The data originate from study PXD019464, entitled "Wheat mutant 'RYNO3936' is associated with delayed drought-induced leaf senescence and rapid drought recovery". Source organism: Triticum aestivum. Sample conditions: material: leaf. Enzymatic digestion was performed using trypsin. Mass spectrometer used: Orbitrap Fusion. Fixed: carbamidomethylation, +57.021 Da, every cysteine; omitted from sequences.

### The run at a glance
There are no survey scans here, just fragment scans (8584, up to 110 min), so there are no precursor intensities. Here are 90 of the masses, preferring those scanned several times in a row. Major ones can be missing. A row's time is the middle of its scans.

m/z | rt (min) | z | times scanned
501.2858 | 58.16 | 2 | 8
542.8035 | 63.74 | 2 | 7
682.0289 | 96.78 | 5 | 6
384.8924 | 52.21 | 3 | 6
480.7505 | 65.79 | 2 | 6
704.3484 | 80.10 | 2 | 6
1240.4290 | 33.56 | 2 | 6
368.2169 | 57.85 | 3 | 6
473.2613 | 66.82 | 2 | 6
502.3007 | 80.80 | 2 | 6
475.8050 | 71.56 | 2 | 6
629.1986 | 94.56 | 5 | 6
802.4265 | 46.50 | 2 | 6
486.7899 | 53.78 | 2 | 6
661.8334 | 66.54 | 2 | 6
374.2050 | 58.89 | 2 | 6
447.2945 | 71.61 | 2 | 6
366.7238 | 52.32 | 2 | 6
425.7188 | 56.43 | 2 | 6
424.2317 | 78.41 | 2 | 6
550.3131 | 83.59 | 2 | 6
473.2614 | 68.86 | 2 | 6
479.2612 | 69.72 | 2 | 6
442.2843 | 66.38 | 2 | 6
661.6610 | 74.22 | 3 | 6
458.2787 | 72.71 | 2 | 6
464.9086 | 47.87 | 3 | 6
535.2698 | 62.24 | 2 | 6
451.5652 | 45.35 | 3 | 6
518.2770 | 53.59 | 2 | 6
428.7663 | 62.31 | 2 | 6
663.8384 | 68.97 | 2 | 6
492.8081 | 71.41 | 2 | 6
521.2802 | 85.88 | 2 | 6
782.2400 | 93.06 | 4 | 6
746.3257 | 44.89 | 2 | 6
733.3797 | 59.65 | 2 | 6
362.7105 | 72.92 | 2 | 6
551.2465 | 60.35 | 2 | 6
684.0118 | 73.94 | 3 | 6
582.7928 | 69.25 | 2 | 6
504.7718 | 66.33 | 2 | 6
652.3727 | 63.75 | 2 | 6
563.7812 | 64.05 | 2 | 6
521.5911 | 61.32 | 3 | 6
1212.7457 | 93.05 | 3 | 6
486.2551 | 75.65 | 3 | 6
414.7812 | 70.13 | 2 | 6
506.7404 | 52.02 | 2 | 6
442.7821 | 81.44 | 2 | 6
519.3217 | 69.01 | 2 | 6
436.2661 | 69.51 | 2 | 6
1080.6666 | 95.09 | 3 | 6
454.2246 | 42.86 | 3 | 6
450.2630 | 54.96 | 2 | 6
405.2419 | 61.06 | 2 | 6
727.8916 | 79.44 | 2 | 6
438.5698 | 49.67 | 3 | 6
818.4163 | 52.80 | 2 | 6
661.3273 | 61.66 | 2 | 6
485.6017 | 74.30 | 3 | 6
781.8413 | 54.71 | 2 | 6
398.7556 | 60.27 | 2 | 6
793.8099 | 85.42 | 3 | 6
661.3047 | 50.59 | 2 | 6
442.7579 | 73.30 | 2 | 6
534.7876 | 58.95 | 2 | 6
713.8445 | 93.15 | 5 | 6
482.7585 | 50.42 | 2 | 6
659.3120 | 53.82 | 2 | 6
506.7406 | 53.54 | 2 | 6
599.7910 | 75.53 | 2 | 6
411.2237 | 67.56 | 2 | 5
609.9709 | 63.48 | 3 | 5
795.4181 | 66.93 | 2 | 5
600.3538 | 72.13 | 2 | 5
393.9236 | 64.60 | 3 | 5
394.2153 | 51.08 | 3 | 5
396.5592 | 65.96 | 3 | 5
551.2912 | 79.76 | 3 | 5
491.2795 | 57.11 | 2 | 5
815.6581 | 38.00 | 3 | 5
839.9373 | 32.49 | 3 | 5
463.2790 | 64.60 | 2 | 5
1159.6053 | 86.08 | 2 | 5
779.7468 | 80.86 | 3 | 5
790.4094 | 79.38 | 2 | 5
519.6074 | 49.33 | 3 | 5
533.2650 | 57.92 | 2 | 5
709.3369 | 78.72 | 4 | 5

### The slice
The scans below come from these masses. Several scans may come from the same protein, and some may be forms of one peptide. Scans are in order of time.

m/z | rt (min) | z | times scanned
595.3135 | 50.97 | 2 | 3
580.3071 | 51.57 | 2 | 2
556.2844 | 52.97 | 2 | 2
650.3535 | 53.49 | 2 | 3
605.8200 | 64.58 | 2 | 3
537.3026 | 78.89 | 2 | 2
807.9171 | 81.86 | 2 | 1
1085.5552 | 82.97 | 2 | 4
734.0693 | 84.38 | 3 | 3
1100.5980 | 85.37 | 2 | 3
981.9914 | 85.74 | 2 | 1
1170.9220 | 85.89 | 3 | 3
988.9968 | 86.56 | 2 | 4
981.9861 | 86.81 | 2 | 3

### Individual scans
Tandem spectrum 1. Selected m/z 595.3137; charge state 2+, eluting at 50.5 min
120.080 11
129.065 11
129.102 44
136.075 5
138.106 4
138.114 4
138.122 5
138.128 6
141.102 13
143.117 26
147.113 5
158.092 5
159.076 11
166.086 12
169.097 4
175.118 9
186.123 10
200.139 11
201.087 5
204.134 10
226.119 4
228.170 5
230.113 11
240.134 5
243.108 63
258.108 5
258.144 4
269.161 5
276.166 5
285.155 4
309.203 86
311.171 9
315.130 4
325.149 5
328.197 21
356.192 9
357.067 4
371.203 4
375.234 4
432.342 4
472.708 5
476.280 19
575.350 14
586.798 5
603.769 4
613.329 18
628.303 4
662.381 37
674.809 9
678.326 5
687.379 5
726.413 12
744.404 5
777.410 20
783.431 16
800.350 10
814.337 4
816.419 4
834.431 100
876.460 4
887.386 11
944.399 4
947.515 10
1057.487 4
Sequences that fit: {"AGNLGDSVTVTR": "confident"}
From: 60S ribosomal protein L22 (CFC21_015454, A0A9R1DWK0)
Peak assignments: 834.431 y8, 243.108 b3, 662.381 y6, 328.197 a4, 777.410 y7, 476.280 y4, 575.350 y5, 129.065 b2, 947.515 y9, 175.118 y1, 356.192 b4, 586.798 parent-NH3 2+, 276.166 y2, 158.092 y1-NH3, 285.155 int GNL, 375.234 y3, 816.419 y8-H2O

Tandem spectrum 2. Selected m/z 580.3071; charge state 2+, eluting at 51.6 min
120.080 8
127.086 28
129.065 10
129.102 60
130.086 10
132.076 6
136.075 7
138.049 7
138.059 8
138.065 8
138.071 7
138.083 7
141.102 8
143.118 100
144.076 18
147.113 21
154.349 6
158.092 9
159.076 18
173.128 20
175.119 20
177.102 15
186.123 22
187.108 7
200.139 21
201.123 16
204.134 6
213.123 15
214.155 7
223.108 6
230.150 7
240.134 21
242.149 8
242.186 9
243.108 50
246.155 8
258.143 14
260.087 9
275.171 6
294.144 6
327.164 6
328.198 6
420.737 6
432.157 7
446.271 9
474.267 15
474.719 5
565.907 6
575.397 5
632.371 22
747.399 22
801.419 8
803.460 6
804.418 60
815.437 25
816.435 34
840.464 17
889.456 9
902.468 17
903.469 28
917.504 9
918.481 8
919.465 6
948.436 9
Sequences that fit: {"AGNLGDSVTVAR": "confident"}
From: a variant or close relative of 60S ribosomal protein L22 (CFC21_015454, A0A9R1DWK0)
Peak assignments: 804.418 y8, 243.108 b3, 632.371 y6, 747.399 y7, 175.119 y1, 129.065 b2, 446.271 y4, 260.087 int GDS, 917.504 y9, 158.092 y1-NH3, 246.155 y2, 328.198 y3-NH3

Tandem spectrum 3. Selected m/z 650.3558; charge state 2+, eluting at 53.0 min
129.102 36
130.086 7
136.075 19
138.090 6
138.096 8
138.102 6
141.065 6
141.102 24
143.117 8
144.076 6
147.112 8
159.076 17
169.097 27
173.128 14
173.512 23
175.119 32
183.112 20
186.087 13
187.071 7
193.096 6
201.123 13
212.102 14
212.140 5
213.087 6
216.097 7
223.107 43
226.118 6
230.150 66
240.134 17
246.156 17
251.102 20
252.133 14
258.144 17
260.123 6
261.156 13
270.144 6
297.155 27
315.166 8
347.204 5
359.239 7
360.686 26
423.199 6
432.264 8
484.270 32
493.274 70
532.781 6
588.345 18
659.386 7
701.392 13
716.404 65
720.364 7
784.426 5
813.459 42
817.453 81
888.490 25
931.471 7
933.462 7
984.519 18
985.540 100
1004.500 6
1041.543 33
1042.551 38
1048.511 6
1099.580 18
Sequences that fit: {"VTNPATGAQITAR": "confident"}
From: Wheatwin-1 (PR4A, O64392) (or a close relative)
Peak assignments: 985.540 y10, 817.453 y8, 493.274 y10 2+, 716.404 y7, 175.119 y1, 484.270 y10-H2O 2+, 169.097 int PA, 297.155 b3-H2O, 888.490 y9, 141.102 int PA-CO, 183.112 b2-H2O, 1099.580 y11, 588.345 y5, 159.076 int TG, 246.156 y2, 252.133 int PAT-H2O, 212.102 int NP, 173.128 a2, 201.123 b2, 315.166 b3, 659.386 y6, 216.097 int TN, 141.065 int TG-H2O, 270.144 int PAT, 347.204 y3

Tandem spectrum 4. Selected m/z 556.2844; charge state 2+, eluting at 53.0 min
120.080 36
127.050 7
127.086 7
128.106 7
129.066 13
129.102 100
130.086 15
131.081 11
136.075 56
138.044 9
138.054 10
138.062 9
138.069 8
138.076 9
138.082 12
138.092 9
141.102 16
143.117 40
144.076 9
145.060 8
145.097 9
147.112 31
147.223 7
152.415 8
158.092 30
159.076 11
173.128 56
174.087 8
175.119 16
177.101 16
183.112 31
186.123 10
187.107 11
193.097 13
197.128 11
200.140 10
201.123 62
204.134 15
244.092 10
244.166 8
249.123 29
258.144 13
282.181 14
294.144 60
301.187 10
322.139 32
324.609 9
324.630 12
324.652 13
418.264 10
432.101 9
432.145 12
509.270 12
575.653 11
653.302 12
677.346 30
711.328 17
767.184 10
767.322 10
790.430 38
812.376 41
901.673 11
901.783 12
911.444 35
Sequences that fit: {"VTVTSDGAFSK": "probable"}
From: 60S ribosomal protein L22 (CFC21_015454, A0A9R1DWK0)
Peak assignments: 129.102 y1-H2O, 201.123 b2, 173.128 a2, 812.376 y8, 120.080 Imm-F, 911.444 y9, 147.112 y1, 183.112 b2-H2O, 711.328 y7, 130.086 y1-NH3, 282.181 b3-H2O, 509.270 y5, 244.092 int DGA

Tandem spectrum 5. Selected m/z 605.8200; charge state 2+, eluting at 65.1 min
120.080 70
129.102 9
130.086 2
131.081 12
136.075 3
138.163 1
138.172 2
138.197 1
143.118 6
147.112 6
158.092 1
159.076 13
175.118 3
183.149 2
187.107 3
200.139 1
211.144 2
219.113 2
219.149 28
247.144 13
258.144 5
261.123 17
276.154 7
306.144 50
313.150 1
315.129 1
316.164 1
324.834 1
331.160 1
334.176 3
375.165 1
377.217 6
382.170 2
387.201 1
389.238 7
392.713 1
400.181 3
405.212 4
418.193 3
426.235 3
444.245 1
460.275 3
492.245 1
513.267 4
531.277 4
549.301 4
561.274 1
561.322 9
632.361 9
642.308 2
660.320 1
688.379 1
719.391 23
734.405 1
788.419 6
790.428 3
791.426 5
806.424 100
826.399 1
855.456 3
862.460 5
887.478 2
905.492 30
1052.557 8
Sequences that fit: {"SAFVSSATALEK": "confident"}
From: Maintenance of Photosystem II under High light 2 C-terminal domain-containing protein (CFC21_099219, A0A9R1LYL0)
Peak assignments: 806.424 y8, 120.080 Imm-F, 306.144 b3, 905.492 y9, 219.149 int FV-CO, 719.391 y7, 159.076 b2, 247.144 int FV, 131.081 a2, 129.102 y1-H2O, 632.361 y6, 561.322 y5, 1052.557 y10, 389.238 y3, 276.154 y2, 788.419 y8-H2O, 147.112 y1, 377.217 a4, 258.144 y2-H2O, 405.212 b4, 460.275 y4, 187.107 int VS, 334.176 int FVS, 130.086 y1-NH3, 887.478 y9-H2O, 219.113 int AF, 444.245 y9-H2O 2+, 316.164 int FVS-H2O, 331.160 int SATA, 492.245 b5, 387.201 b4-H2O

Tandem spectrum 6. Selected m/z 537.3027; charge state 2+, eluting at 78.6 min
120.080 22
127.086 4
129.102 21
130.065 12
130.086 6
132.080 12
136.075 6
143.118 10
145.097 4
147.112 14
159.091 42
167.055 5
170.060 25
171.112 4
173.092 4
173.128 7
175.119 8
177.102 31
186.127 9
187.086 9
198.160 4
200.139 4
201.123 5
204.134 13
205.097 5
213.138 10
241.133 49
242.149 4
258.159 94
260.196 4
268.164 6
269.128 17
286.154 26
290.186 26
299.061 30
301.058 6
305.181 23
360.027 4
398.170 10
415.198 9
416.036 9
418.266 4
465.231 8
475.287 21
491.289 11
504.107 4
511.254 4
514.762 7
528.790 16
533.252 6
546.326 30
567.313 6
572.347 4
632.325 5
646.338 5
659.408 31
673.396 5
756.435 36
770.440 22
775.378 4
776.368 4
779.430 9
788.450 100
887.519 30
Sequences that fit: {"WVELAGLTGK": "confident"}
From: Maintenance of Photosystem II under High light 2 C-terminal domain-containing protein (CFC21_099219, A0A9R1LYL0)
Peak assignments: 788.450 y8, 258.159 a2, 159.091 Imm-W, 659.408 y7, 887.519 y9, 546.326 y6, 286.154 b2, 305.181 y3, 770.440 y8-H2O, 129.102 y1-H2O, 475.287 y5, 528.790 parent-NH3 2+, 147.112 y1, 204.134 y2, 143.118 int GL-CO, 415.198 b3, 130.086 y1-NH3, 171.112 int GL, 242.149 int LAG, 418.266 y4

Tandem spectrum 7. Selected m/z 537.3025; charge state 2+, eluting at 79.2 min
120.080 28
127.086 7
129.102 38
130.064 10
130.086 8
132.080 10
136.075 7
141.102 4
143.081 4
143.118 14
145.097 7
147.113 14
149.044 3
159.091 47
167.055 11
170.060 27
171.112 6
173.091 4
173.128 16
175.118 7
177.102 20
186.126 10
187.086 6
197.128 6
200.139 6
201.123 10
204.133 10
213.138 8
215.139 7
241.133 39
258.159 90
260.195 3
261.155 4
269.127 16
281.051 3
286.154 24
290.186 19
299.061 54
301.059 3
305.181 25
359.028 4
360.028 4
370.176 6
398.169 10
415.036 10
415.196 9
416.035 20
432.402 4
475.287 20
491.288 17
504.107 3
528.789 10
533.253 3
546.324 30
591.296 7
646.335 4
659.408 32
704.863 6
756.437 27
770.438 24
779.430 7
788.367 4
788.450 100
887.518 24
The same precursor as scan 6. Recurring here: scan 6's y1, y2, y3, y5, y6, y7, y8 and y9.
Sequences that fit: {"WVELAGLTGK": "confident"}
From: Maintenance of Photosystem II under High light 2 C-terminal domain-containing protein (CFC21_099219, A0A9R1LYL0)
Peak assignments: 788.450 y8, 258.159 a2, 159.091 Imm-W, 129.102 y1-H2O, 659.408 y7, 546.324 y6, 305.181 y3, 887.518 y9, 286.154 b2, 770.438 y8-H2O, 475.287 y5, 147.113 y1, 143.118 int GL-CO, 528.789 parent-NH3 2+, 204.133 y2, 415.196 b3, 130.086 y1-NH3, 215.139 int LT, 197.128 int LT-H2O, 171.112 int GL

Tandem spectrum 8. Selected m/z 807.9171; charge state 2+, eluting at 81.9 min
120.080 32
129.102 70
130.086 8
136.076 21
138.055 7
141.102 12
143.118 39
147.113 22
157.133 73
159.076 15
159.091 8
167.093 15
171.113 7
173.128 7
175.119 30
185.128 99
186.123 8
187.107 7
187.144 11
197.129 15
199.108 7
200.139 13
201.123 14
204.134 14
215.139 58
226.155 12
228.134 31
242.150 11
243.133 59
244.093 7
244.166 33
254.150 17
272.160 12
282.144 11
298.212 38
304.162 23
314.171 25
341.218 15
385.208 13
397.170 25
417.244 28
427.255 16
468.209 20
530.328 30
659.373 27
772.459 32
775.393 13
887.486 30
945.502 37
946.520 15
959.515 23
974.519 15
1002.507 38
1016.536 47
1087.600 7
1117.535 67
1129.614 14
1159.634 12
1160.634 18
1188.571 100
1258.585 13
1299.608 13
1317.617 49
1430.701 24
Sequences that fit: {"AILEADDDLELLER": "confident"}
From: Maintenance of Photosystem II under High light 2 C-terminal domain-containing protein (CFC21_099219, A0A9R1LYL0)
Peak assignments: 1188.571 y10, 185.128 b2, 157.133 a2, 1117.535 y9, 243.133 int LE, 215.139 int LE-CO, 1317.617 y11, 298.212 b3, 1002.507 y8, 772.459 y6, 887.486 y7, 530.328 y4, 175.119 y1, 417.244 y3, 659.373 y5, 314.171 int LEA, 1430.701 y12, 304.162 y2, 427.255 b4, 1299.608 y11-H2O

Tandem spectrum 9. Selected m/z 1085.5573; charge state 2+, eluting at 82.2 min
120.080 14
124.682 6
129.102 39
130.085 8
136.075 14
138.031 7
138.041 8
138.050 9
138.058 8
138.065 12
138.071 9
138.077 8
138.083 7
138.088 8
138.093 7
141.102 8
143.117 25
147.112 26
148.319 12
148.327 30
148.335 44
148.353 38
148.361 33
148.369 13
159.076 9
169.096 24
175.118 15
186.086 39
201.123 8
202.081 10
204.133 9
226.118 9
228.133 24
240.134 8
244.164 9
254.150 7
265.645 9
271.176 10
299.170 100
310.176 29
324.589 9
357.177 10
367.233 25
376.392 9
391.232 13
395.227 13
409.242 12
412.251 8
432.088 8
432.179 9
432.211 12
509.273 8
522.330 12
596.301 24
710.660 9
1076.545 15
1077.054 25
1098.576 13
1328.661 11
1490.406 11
Sequences that fit: {"QGIINSSAAETGYLQDLVYK": "probable"}
From: Maintenance of Photosystem II under High light 2 C-terminal domain-containing protein (CFC21_099219, A0A9R1LYL0)
Peak assignments: 299.170 b3, 186.086 b2, 129.102 y1-H2O, 310.176 y2, 147.112 y1, 1077.054 parent-H2O 2+ isotope, 596.301 b6-NH3, 1076.545 parent-H2O 2+, 136.075 Imm-Y, 395.227 b4-NH3, 391.232 y3-H2O, 1098.576 y9, 409.242 y3, 522.330 y4, 1328.661 y11, 357.177 int LQD, 271.176 a3, 509.273 b5-NH3, 412.251 b4, 130.085 y1-NH3

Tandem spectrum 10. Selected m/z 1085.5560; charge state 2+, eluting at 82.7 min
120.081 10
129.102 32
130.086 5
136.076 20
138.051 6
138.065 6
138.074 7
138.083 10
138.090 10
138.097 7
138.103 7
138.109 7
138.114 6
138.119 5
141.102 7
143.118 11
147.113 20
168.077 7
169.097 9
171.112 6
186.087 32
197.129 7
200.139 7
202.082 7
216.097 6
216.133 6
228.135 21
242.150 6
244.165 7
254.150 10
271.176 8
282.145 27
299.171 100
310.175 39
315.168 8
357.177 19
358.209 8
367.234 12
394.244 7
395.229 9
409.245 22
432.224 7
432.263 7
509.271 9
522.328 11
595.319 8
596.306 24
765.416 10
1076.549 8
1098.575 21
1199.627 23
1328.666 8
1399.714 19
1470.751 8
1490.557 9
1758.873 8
Same precursor as scan 9. Recurring here: scan 9's b2, b3, y1, y2, y3, y4, y9 and y11.
Sequences that fit: {"QGIINSSAAETGYLQDLVYK": "confident"}
From: Maintenance of Photosystem II under High light 2 C-terminal domain-containing protein (CFC21_099219, A0A9R1LYL0)
Peak assignments: 299.171 b3, 310.175 y2, 186.087 b2, 129.102 y1-H2O, 282.145 b3-NH3, 596.306 b6-NH3, 1199.627 y10, 409.245 y3, 228.135 int IN, 1098.575 y9, 136.076 Imm-Y, 147.113 y1, 1399.714 y12, 357.177 int LQD, 522.328 y4, 143.118 int GI-CO, 765.416 y6, 395.229 b4-NH3, 509.271 b5-NH3, 1758.873 y16, 1076.549 parent-H2O 2+, 1470.751 y13, 271.176 a3, 1328.666 y11, 595.319 b6-H2O, 315.168 int INS, 200.139 int IN-CO, 202.082 int NS, 394.244 b4-H2O, 168.077 b2-H2O, 242.150 int LQ, 171.112 int GI, 130.086 y1-NH3

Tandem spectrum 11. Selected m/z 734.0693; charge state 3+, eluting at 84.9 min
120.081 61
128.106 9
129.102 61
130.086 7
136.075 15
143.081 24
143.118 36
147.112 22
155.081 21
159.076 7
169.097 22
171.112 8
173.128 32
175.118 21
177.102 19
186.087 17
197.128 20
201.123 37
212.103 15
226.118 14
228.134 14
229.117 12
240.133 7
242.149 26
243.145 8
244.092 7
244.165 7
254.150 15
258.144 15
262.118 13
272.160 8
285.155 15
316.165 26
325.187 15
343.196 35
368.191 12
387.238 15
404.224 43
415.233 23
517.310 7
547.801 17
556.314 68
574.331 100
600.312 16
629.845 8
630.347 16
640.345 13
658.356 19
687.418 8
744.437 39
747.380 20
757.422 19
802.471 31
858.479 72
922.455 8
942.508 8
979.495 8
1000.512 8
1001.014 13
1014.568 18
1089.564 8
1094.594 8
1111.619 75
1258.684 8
Sequences that fit: {"AAVTPAFVGQFPGVNGLGISAAR": "confident"}
From: Germin-like protein (LOC123187274, A0A3B6AS75)
Peak assignments: 574.331 y6, 1111.619 y12, 858.479 y9, 556.314 y12 2+, 120.081 Imm-F, 404.224 y4, 744.437 y8, 201.123 int VT, 143.118 int AV-CO, 343.196 b4, 173.128 int VT-CO, 316.165 int PAF, 242.149 b3, 143.081 b2, 415.233 int PAFV, 169.097 int PA, 175.118 y1, 155.081 int PG, 658.356 b7, 757.422 b8, 1014.568 y11, 186.087 int GQ, 547.801 y12-NH3 2+, 600.312 int PAFVGQ, 285.155 int VGQ, 258.144 int GIS, 254.150 int PGV, 325.187 b4-H2O, 228.134 int GLG, 640.345 b7-H2O, 368.191 int PGVN, 687.418 y7, 1089.564 b11, 1094.594 y12-NH3, 629.845 y13 2+, 272.160 int AVT, 171.112 int AV, 942.508 b10, 1258.684 y13, 517.310 y5, 159.076 int SA, 240.133 int GIS-H2O

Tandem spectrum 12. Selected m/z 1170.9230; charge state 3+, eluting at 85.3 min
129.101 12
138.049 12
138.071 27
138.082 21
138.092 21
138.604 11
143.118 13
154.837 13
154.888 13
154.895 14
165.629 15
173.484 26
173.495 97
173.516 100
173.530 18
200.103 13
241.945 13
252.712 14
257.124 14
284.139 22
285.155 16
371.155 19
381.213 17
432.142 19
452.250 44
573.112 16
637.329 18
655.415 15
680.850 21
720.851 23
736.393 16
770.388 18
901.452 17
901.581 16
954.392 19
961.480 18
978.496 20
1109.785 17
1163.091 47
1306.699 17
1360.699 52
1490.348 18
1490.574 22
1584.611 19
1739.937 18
Sequences that fit: {"VGQAIDKDDLAAAGDVLGPASDAPWVQNVNAAFSK": "probable"}
From: Maintenance of Photosystem II under High light 2 C-terminal domain-containing protein (CFC21_099219, A0A9R1LYL0)
Peak assignments: 1360.699 y12, 452.250 y4, 720.851 b15 2+, 680.850 y12 2+, 978.496 y9, 371.155 int PASD, 961.480 y9-NH3, 770.388 b16 2+, 637.329 y6, 381.213 y3, 901.452 y17 2+, 285.155 b3, 736.393 y7, 257.124 int GQA, 200.103 int AAG, 129.101 a2

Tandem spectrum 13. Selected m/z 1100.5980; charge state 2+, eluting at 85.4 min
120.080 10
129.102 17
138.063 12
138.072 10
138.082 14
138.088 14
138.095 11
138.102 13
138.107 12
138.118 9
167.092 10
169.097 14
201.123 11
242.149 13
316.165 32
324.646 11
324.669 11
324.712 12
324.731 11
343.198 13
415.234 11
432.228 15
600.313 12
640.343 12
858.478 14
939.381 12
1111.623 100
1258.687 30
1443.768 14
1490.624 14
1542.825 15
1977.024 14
The same neutral mass as scan 11, in a different charge state and at about the same time. Shared peaks include that scan's b3, b4, y9, y12 and y13.
Sequences that fit: {"AAVTPAFVGQFPGVNGLGISAAR": "probable"}
From: Germin-like protein (LOC123187274, A0A3B6AS75)
Peak assignments: 1111.623 y12, 316.165 int PAF, 1258.687 y13, 1542.825 y16, 1443.768 y15, 169.097 int PA, 858.478 y9, 343.198 b4, 242.149 b3, 640.343 b7-H2O, 600.313 int PAFVGQ, 415.234 int PAFV, 201.123 int VT, 120.080 Imm-F

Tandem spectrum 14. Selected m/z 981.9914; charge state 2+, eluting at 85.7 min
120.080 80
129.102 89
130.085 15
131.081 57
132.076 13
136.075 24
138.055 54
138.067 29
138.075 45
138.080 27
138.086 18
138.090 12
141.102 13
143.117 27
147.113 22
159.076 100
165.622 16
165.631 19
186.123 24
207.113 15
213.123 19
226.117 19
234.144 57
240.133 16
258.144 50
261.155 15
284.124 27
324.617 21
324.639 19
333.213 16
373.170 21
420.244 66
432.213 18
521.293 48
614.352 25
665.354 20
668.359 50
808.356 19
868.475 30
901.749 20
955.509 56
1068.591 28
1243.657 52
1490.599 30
Sequences that fit: {"SAVDSFNSSLSSLFTSVSK": "confident"}
From: a variant or close relative of Maintenance of Photosystem II under High light 2 C-terminal domain-containing protein (CFC21_099219, A0A9R1LYL0)
Peak assignments: 159.076 b2, 129.102 y1-H2O, 120.080 Imm-F, 420.244 y4, 131.081 a2, 234.144 y2, 955.509 y9, 668.359 y6, 258.144 b3, 521.293 y5, 868.475 y8, 1068.591 y10, 147.113 y1, 373.170 b4, 333.213 y3, 240.133 b3-H2O, 130.085 y1-NH3

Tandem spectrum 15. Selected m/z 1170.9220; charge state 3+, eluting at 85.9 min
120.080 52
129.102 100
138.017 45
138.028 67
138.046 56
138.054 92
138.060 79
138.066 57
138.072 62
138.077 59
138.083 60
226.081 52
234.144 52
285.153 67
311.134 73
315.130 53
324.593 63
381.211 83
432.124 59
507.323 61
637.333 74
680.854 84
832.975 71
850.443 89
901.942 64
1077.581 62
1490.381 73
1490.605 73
The same precursor as scan 12. Shared peaks include scan 12's b3, y3, y6 and y12 2+.
Sequences that fit: {"VGQAIDKDDLAAAGDVLGPASDAPWVQNVNAAFSK": "possible"}
From: Maintenance of Photosystem II under High light 2 C-terminal domain-containing protein (CFC21_099219, A0A9R1LYL0), if the peptide is right
Peak assignments: 129.102 a2, 850.443 y8, 680.854 y12 2+, 381.211 y3, 637.333 y6, 285.153 b3, 1077.581 y10, 315.130 int AAGD, 120.080 Imm-F, 234.144 y2

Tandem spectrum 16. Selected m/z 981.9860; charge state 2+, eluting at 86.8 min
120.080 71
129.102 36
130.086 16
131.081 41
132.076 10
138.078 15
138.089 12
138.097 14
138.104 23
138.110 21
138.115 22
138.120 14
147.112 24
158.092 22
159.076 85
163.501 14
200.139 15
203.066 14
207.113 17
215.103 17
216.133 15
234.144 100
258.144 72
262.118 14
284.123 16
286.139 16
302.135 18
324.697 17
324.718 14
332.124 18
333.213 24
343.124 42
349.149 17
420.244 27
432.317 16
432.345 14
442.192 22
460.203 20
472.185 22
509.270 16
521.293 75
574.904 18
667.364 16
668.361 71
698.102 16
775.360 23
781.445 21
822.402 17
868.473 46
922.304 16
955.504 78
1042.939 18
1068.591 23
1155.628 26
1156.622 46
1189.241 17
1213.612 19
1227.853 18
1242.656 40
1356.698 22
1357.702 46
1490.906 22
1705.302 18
The same precursor as scan 14. The peaks in common include scan 14's y2, y3, y4, y5, y6, y8, y9 and y10.
Sequences that fit: {"SAVDSFNSSLSSLFTSVSK": "confident"}
From: a variant or close relative of Maintenance of Photosystem II under High light 2 C-terminal domain-containing protein (CFC21_099219, A0A9R1LYL0)
Peak assignments: 234.144 y2, 159.076 b2, 955.504 y9, 521.293 y5, 258.144 b3, 668.361 y6, 120.080 Imm-F, 868.473 y8, 131.081 a2, 1242.656 y12, 129.102 y1-H2O, 420.244 y4, 1155.628 y11, 333.213 y3, 147.112 y1, 1068.591 y10, 1356.698 y13, 442.192 b5-H2O, 781.445 y7, 460.203 b5, 302.135 int VDS, 215.103 int VD, 349.149 int SFN, 286.139 int AVD, 284.123 int VDS-H2O, 130.086 y1-NH3, 216.133 y2-H2O, 262.118 int FN, 203.066 int DS

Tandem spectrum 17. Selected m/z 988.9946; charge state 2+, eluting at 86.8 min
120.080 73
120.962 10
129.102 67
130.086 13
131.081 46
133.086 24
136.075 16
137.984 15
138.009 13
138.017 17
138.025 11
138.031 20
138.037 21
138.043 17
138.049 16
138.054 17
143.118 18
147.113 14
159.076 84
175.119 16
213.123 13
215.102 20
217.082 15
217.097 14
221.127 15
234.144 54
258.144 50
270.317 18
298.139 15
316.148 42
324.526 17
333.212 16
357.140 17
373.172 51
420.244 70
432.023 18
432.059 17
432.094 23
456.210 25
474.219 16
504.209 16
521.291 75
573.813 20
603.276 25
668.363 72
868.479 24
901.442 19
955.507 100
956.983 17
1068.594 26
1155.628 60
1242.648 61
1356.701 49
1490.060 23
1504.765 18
Sequences that fit: {"SAVDTFNSSLSSLFTSVSK": "confident"}
From: Maintenance of Photosystem II under High light 2 C-terminal domain-containing protein (CFC21_099219, A0A9R1LYL0)
Peak assignments: 955.507 y9, 159.076 b2, 521.291 y5, 120.080 Imm-F, 668.363 y6, 420.244 y4, 129.102 y1-H2O, 1242.648 y12, 1155.628 y11, 234.144 y2, 373.172 b4, 258.144 b3, 1356.701 y13, 131.081 a2, 316.148 int VDT, 1068.594 y10, 603.276 b6-H2O, 456.210 b5-H2O, 868.479 y8, 215.102 int VD, 901.442 y17-NH3 2+, 333.212 y3, 474.219 b5, 298.139 int VDT-H2O, 217.082 int DT, 147.113 y1, 130.086 y1-NH3

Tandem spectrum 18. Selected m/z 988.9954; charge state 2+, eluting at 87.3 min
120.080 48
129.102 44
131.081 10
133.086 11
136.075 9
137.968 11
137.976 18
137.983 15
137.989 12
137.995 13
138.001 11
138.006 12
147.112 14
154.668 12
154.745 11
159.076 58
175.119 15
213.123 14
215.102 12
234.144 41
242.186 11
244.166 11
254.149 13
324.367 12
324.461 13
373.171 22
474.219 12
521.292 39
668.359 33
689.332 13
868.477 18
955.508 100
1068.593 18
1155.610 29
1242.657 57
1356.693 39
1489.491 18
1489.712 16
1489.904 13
Same precursor as scan 17. The peaks in common include that scan's y2, y5, y6, y8, y9, y10, y12 and y13.
Sequences that fit: {"SAVDTFNSSLSSLFTSVSK": "confident"}
From: Maintenance of Photosystem II under High light 2 C-terminal domain-containing protein (CFC21_099219, A0A9R1LYL0)
Peak assignments: 955.508 y9, 159.076 b2, 1242.657 y12, 120.080 Imm-F, 129.102 y1-H2O, 234.144 y2, 521.292 y5, 1356.693 y13, 668.359 y6, 373.171 b4, 868.477 y8, 1068.593 y10, 147.112 y1, 474.219 b5, 215.102 int VD, 131.081 a2

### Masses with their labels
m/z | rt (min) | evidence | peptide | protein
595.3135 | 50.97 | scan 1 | AGNLGDSVTVTR | 60S ribosomal protein L22 (A0A9R1DWK0)
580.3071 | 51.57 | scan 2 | AGNLGDSVTVAR | a variant or close relative of 60S ribosomal protein L22 (A0A9R1DWK0)
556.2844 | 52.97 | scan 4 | VTVTSDGAFSK | 60S ribosomal protein L22 (A0A9R1DWK0)
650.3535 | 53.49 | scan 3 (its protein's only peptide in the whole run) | VTNPATGAQITAR | PR4A (or a close relative) (rests on one peptide)
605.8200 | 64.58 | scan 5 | SAFVSSATALEK | Maintenance of Photosystem II under High light 2 C-terminal domain-containing protein (A0A9R1LYL0)
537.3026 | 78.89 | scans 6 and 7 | WVELAGLTGK | Maintenance of Photosystem II under High light 2 C-terminal domain-containing protein (A0A9R1LYL0)
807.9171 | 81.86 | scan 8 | AILEADDDLELLER | Maintenance of Photosystem II under High light 2 C-terminal domain-containing protein (A0A9R1LYL0)
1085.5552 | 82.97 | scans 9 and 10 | QGIINSSAAETGYLQDLVYK | Maintenance of Photosystem II under High light 2 C-terminal domain-containing protein (A0A9R1LYL0)
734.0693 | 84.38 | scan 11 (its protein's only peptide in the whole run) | AAVTPAFVGQFPGVNGLGISAAR | Germin-like protein (A0A3B6AS75) (rests on one peptide)
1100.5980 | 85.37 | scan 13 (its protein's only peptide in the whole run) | AAVTPAFVGQFPGVNGLGISAAR | Germin-like protein (A0A3B6AS75) (rests on one peptide)
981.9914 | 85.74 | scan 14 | SAVDSFNSSLSSLFTSVSK | a variant or close relative of Maintenance of Photosystem II under High light 2 C-terminal domain-containing protein (A0A9R1LYL0)
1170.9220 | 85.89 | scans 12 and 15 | VGQAIDKDDLAAAGDVLGPASDAPWVQNVNAAFSK | Maintenance of Photosystem II under High light 2 C-terminal domain-containing protein (A0A9R1LYL0)
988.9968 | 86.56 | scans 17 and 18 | SAVDTFNSSLSSLFTSVSK | Maintenance of Photosystem II under High light 2 C-terminal domain-containing protein (A0A9R1LYL0)
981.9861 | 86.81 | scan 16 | SAVDSFNSSLSSLFTSVSK | a variant or close relative of Maintenance of Photosystem II under High light 2 C-terminal domain-containing protein (A0A9R1LYL0)

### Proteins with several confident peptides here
- Scans 1, 2 and 4: 3 peptides of 60S ribosomal protein L22 (CFC21_015454, A0A9R1DWK0) or of its close relatives.
- Scans 5, 6, 7, 8, 9, 10, 12, 14, 16, 17 and 18: 7 peptides of Maintenance of Photosystem II under High light 2 C-terminal domain-containing protein (CFC21_099219, A0A9R1LYL0) or of its close relatives. Scan 15 may belong here too.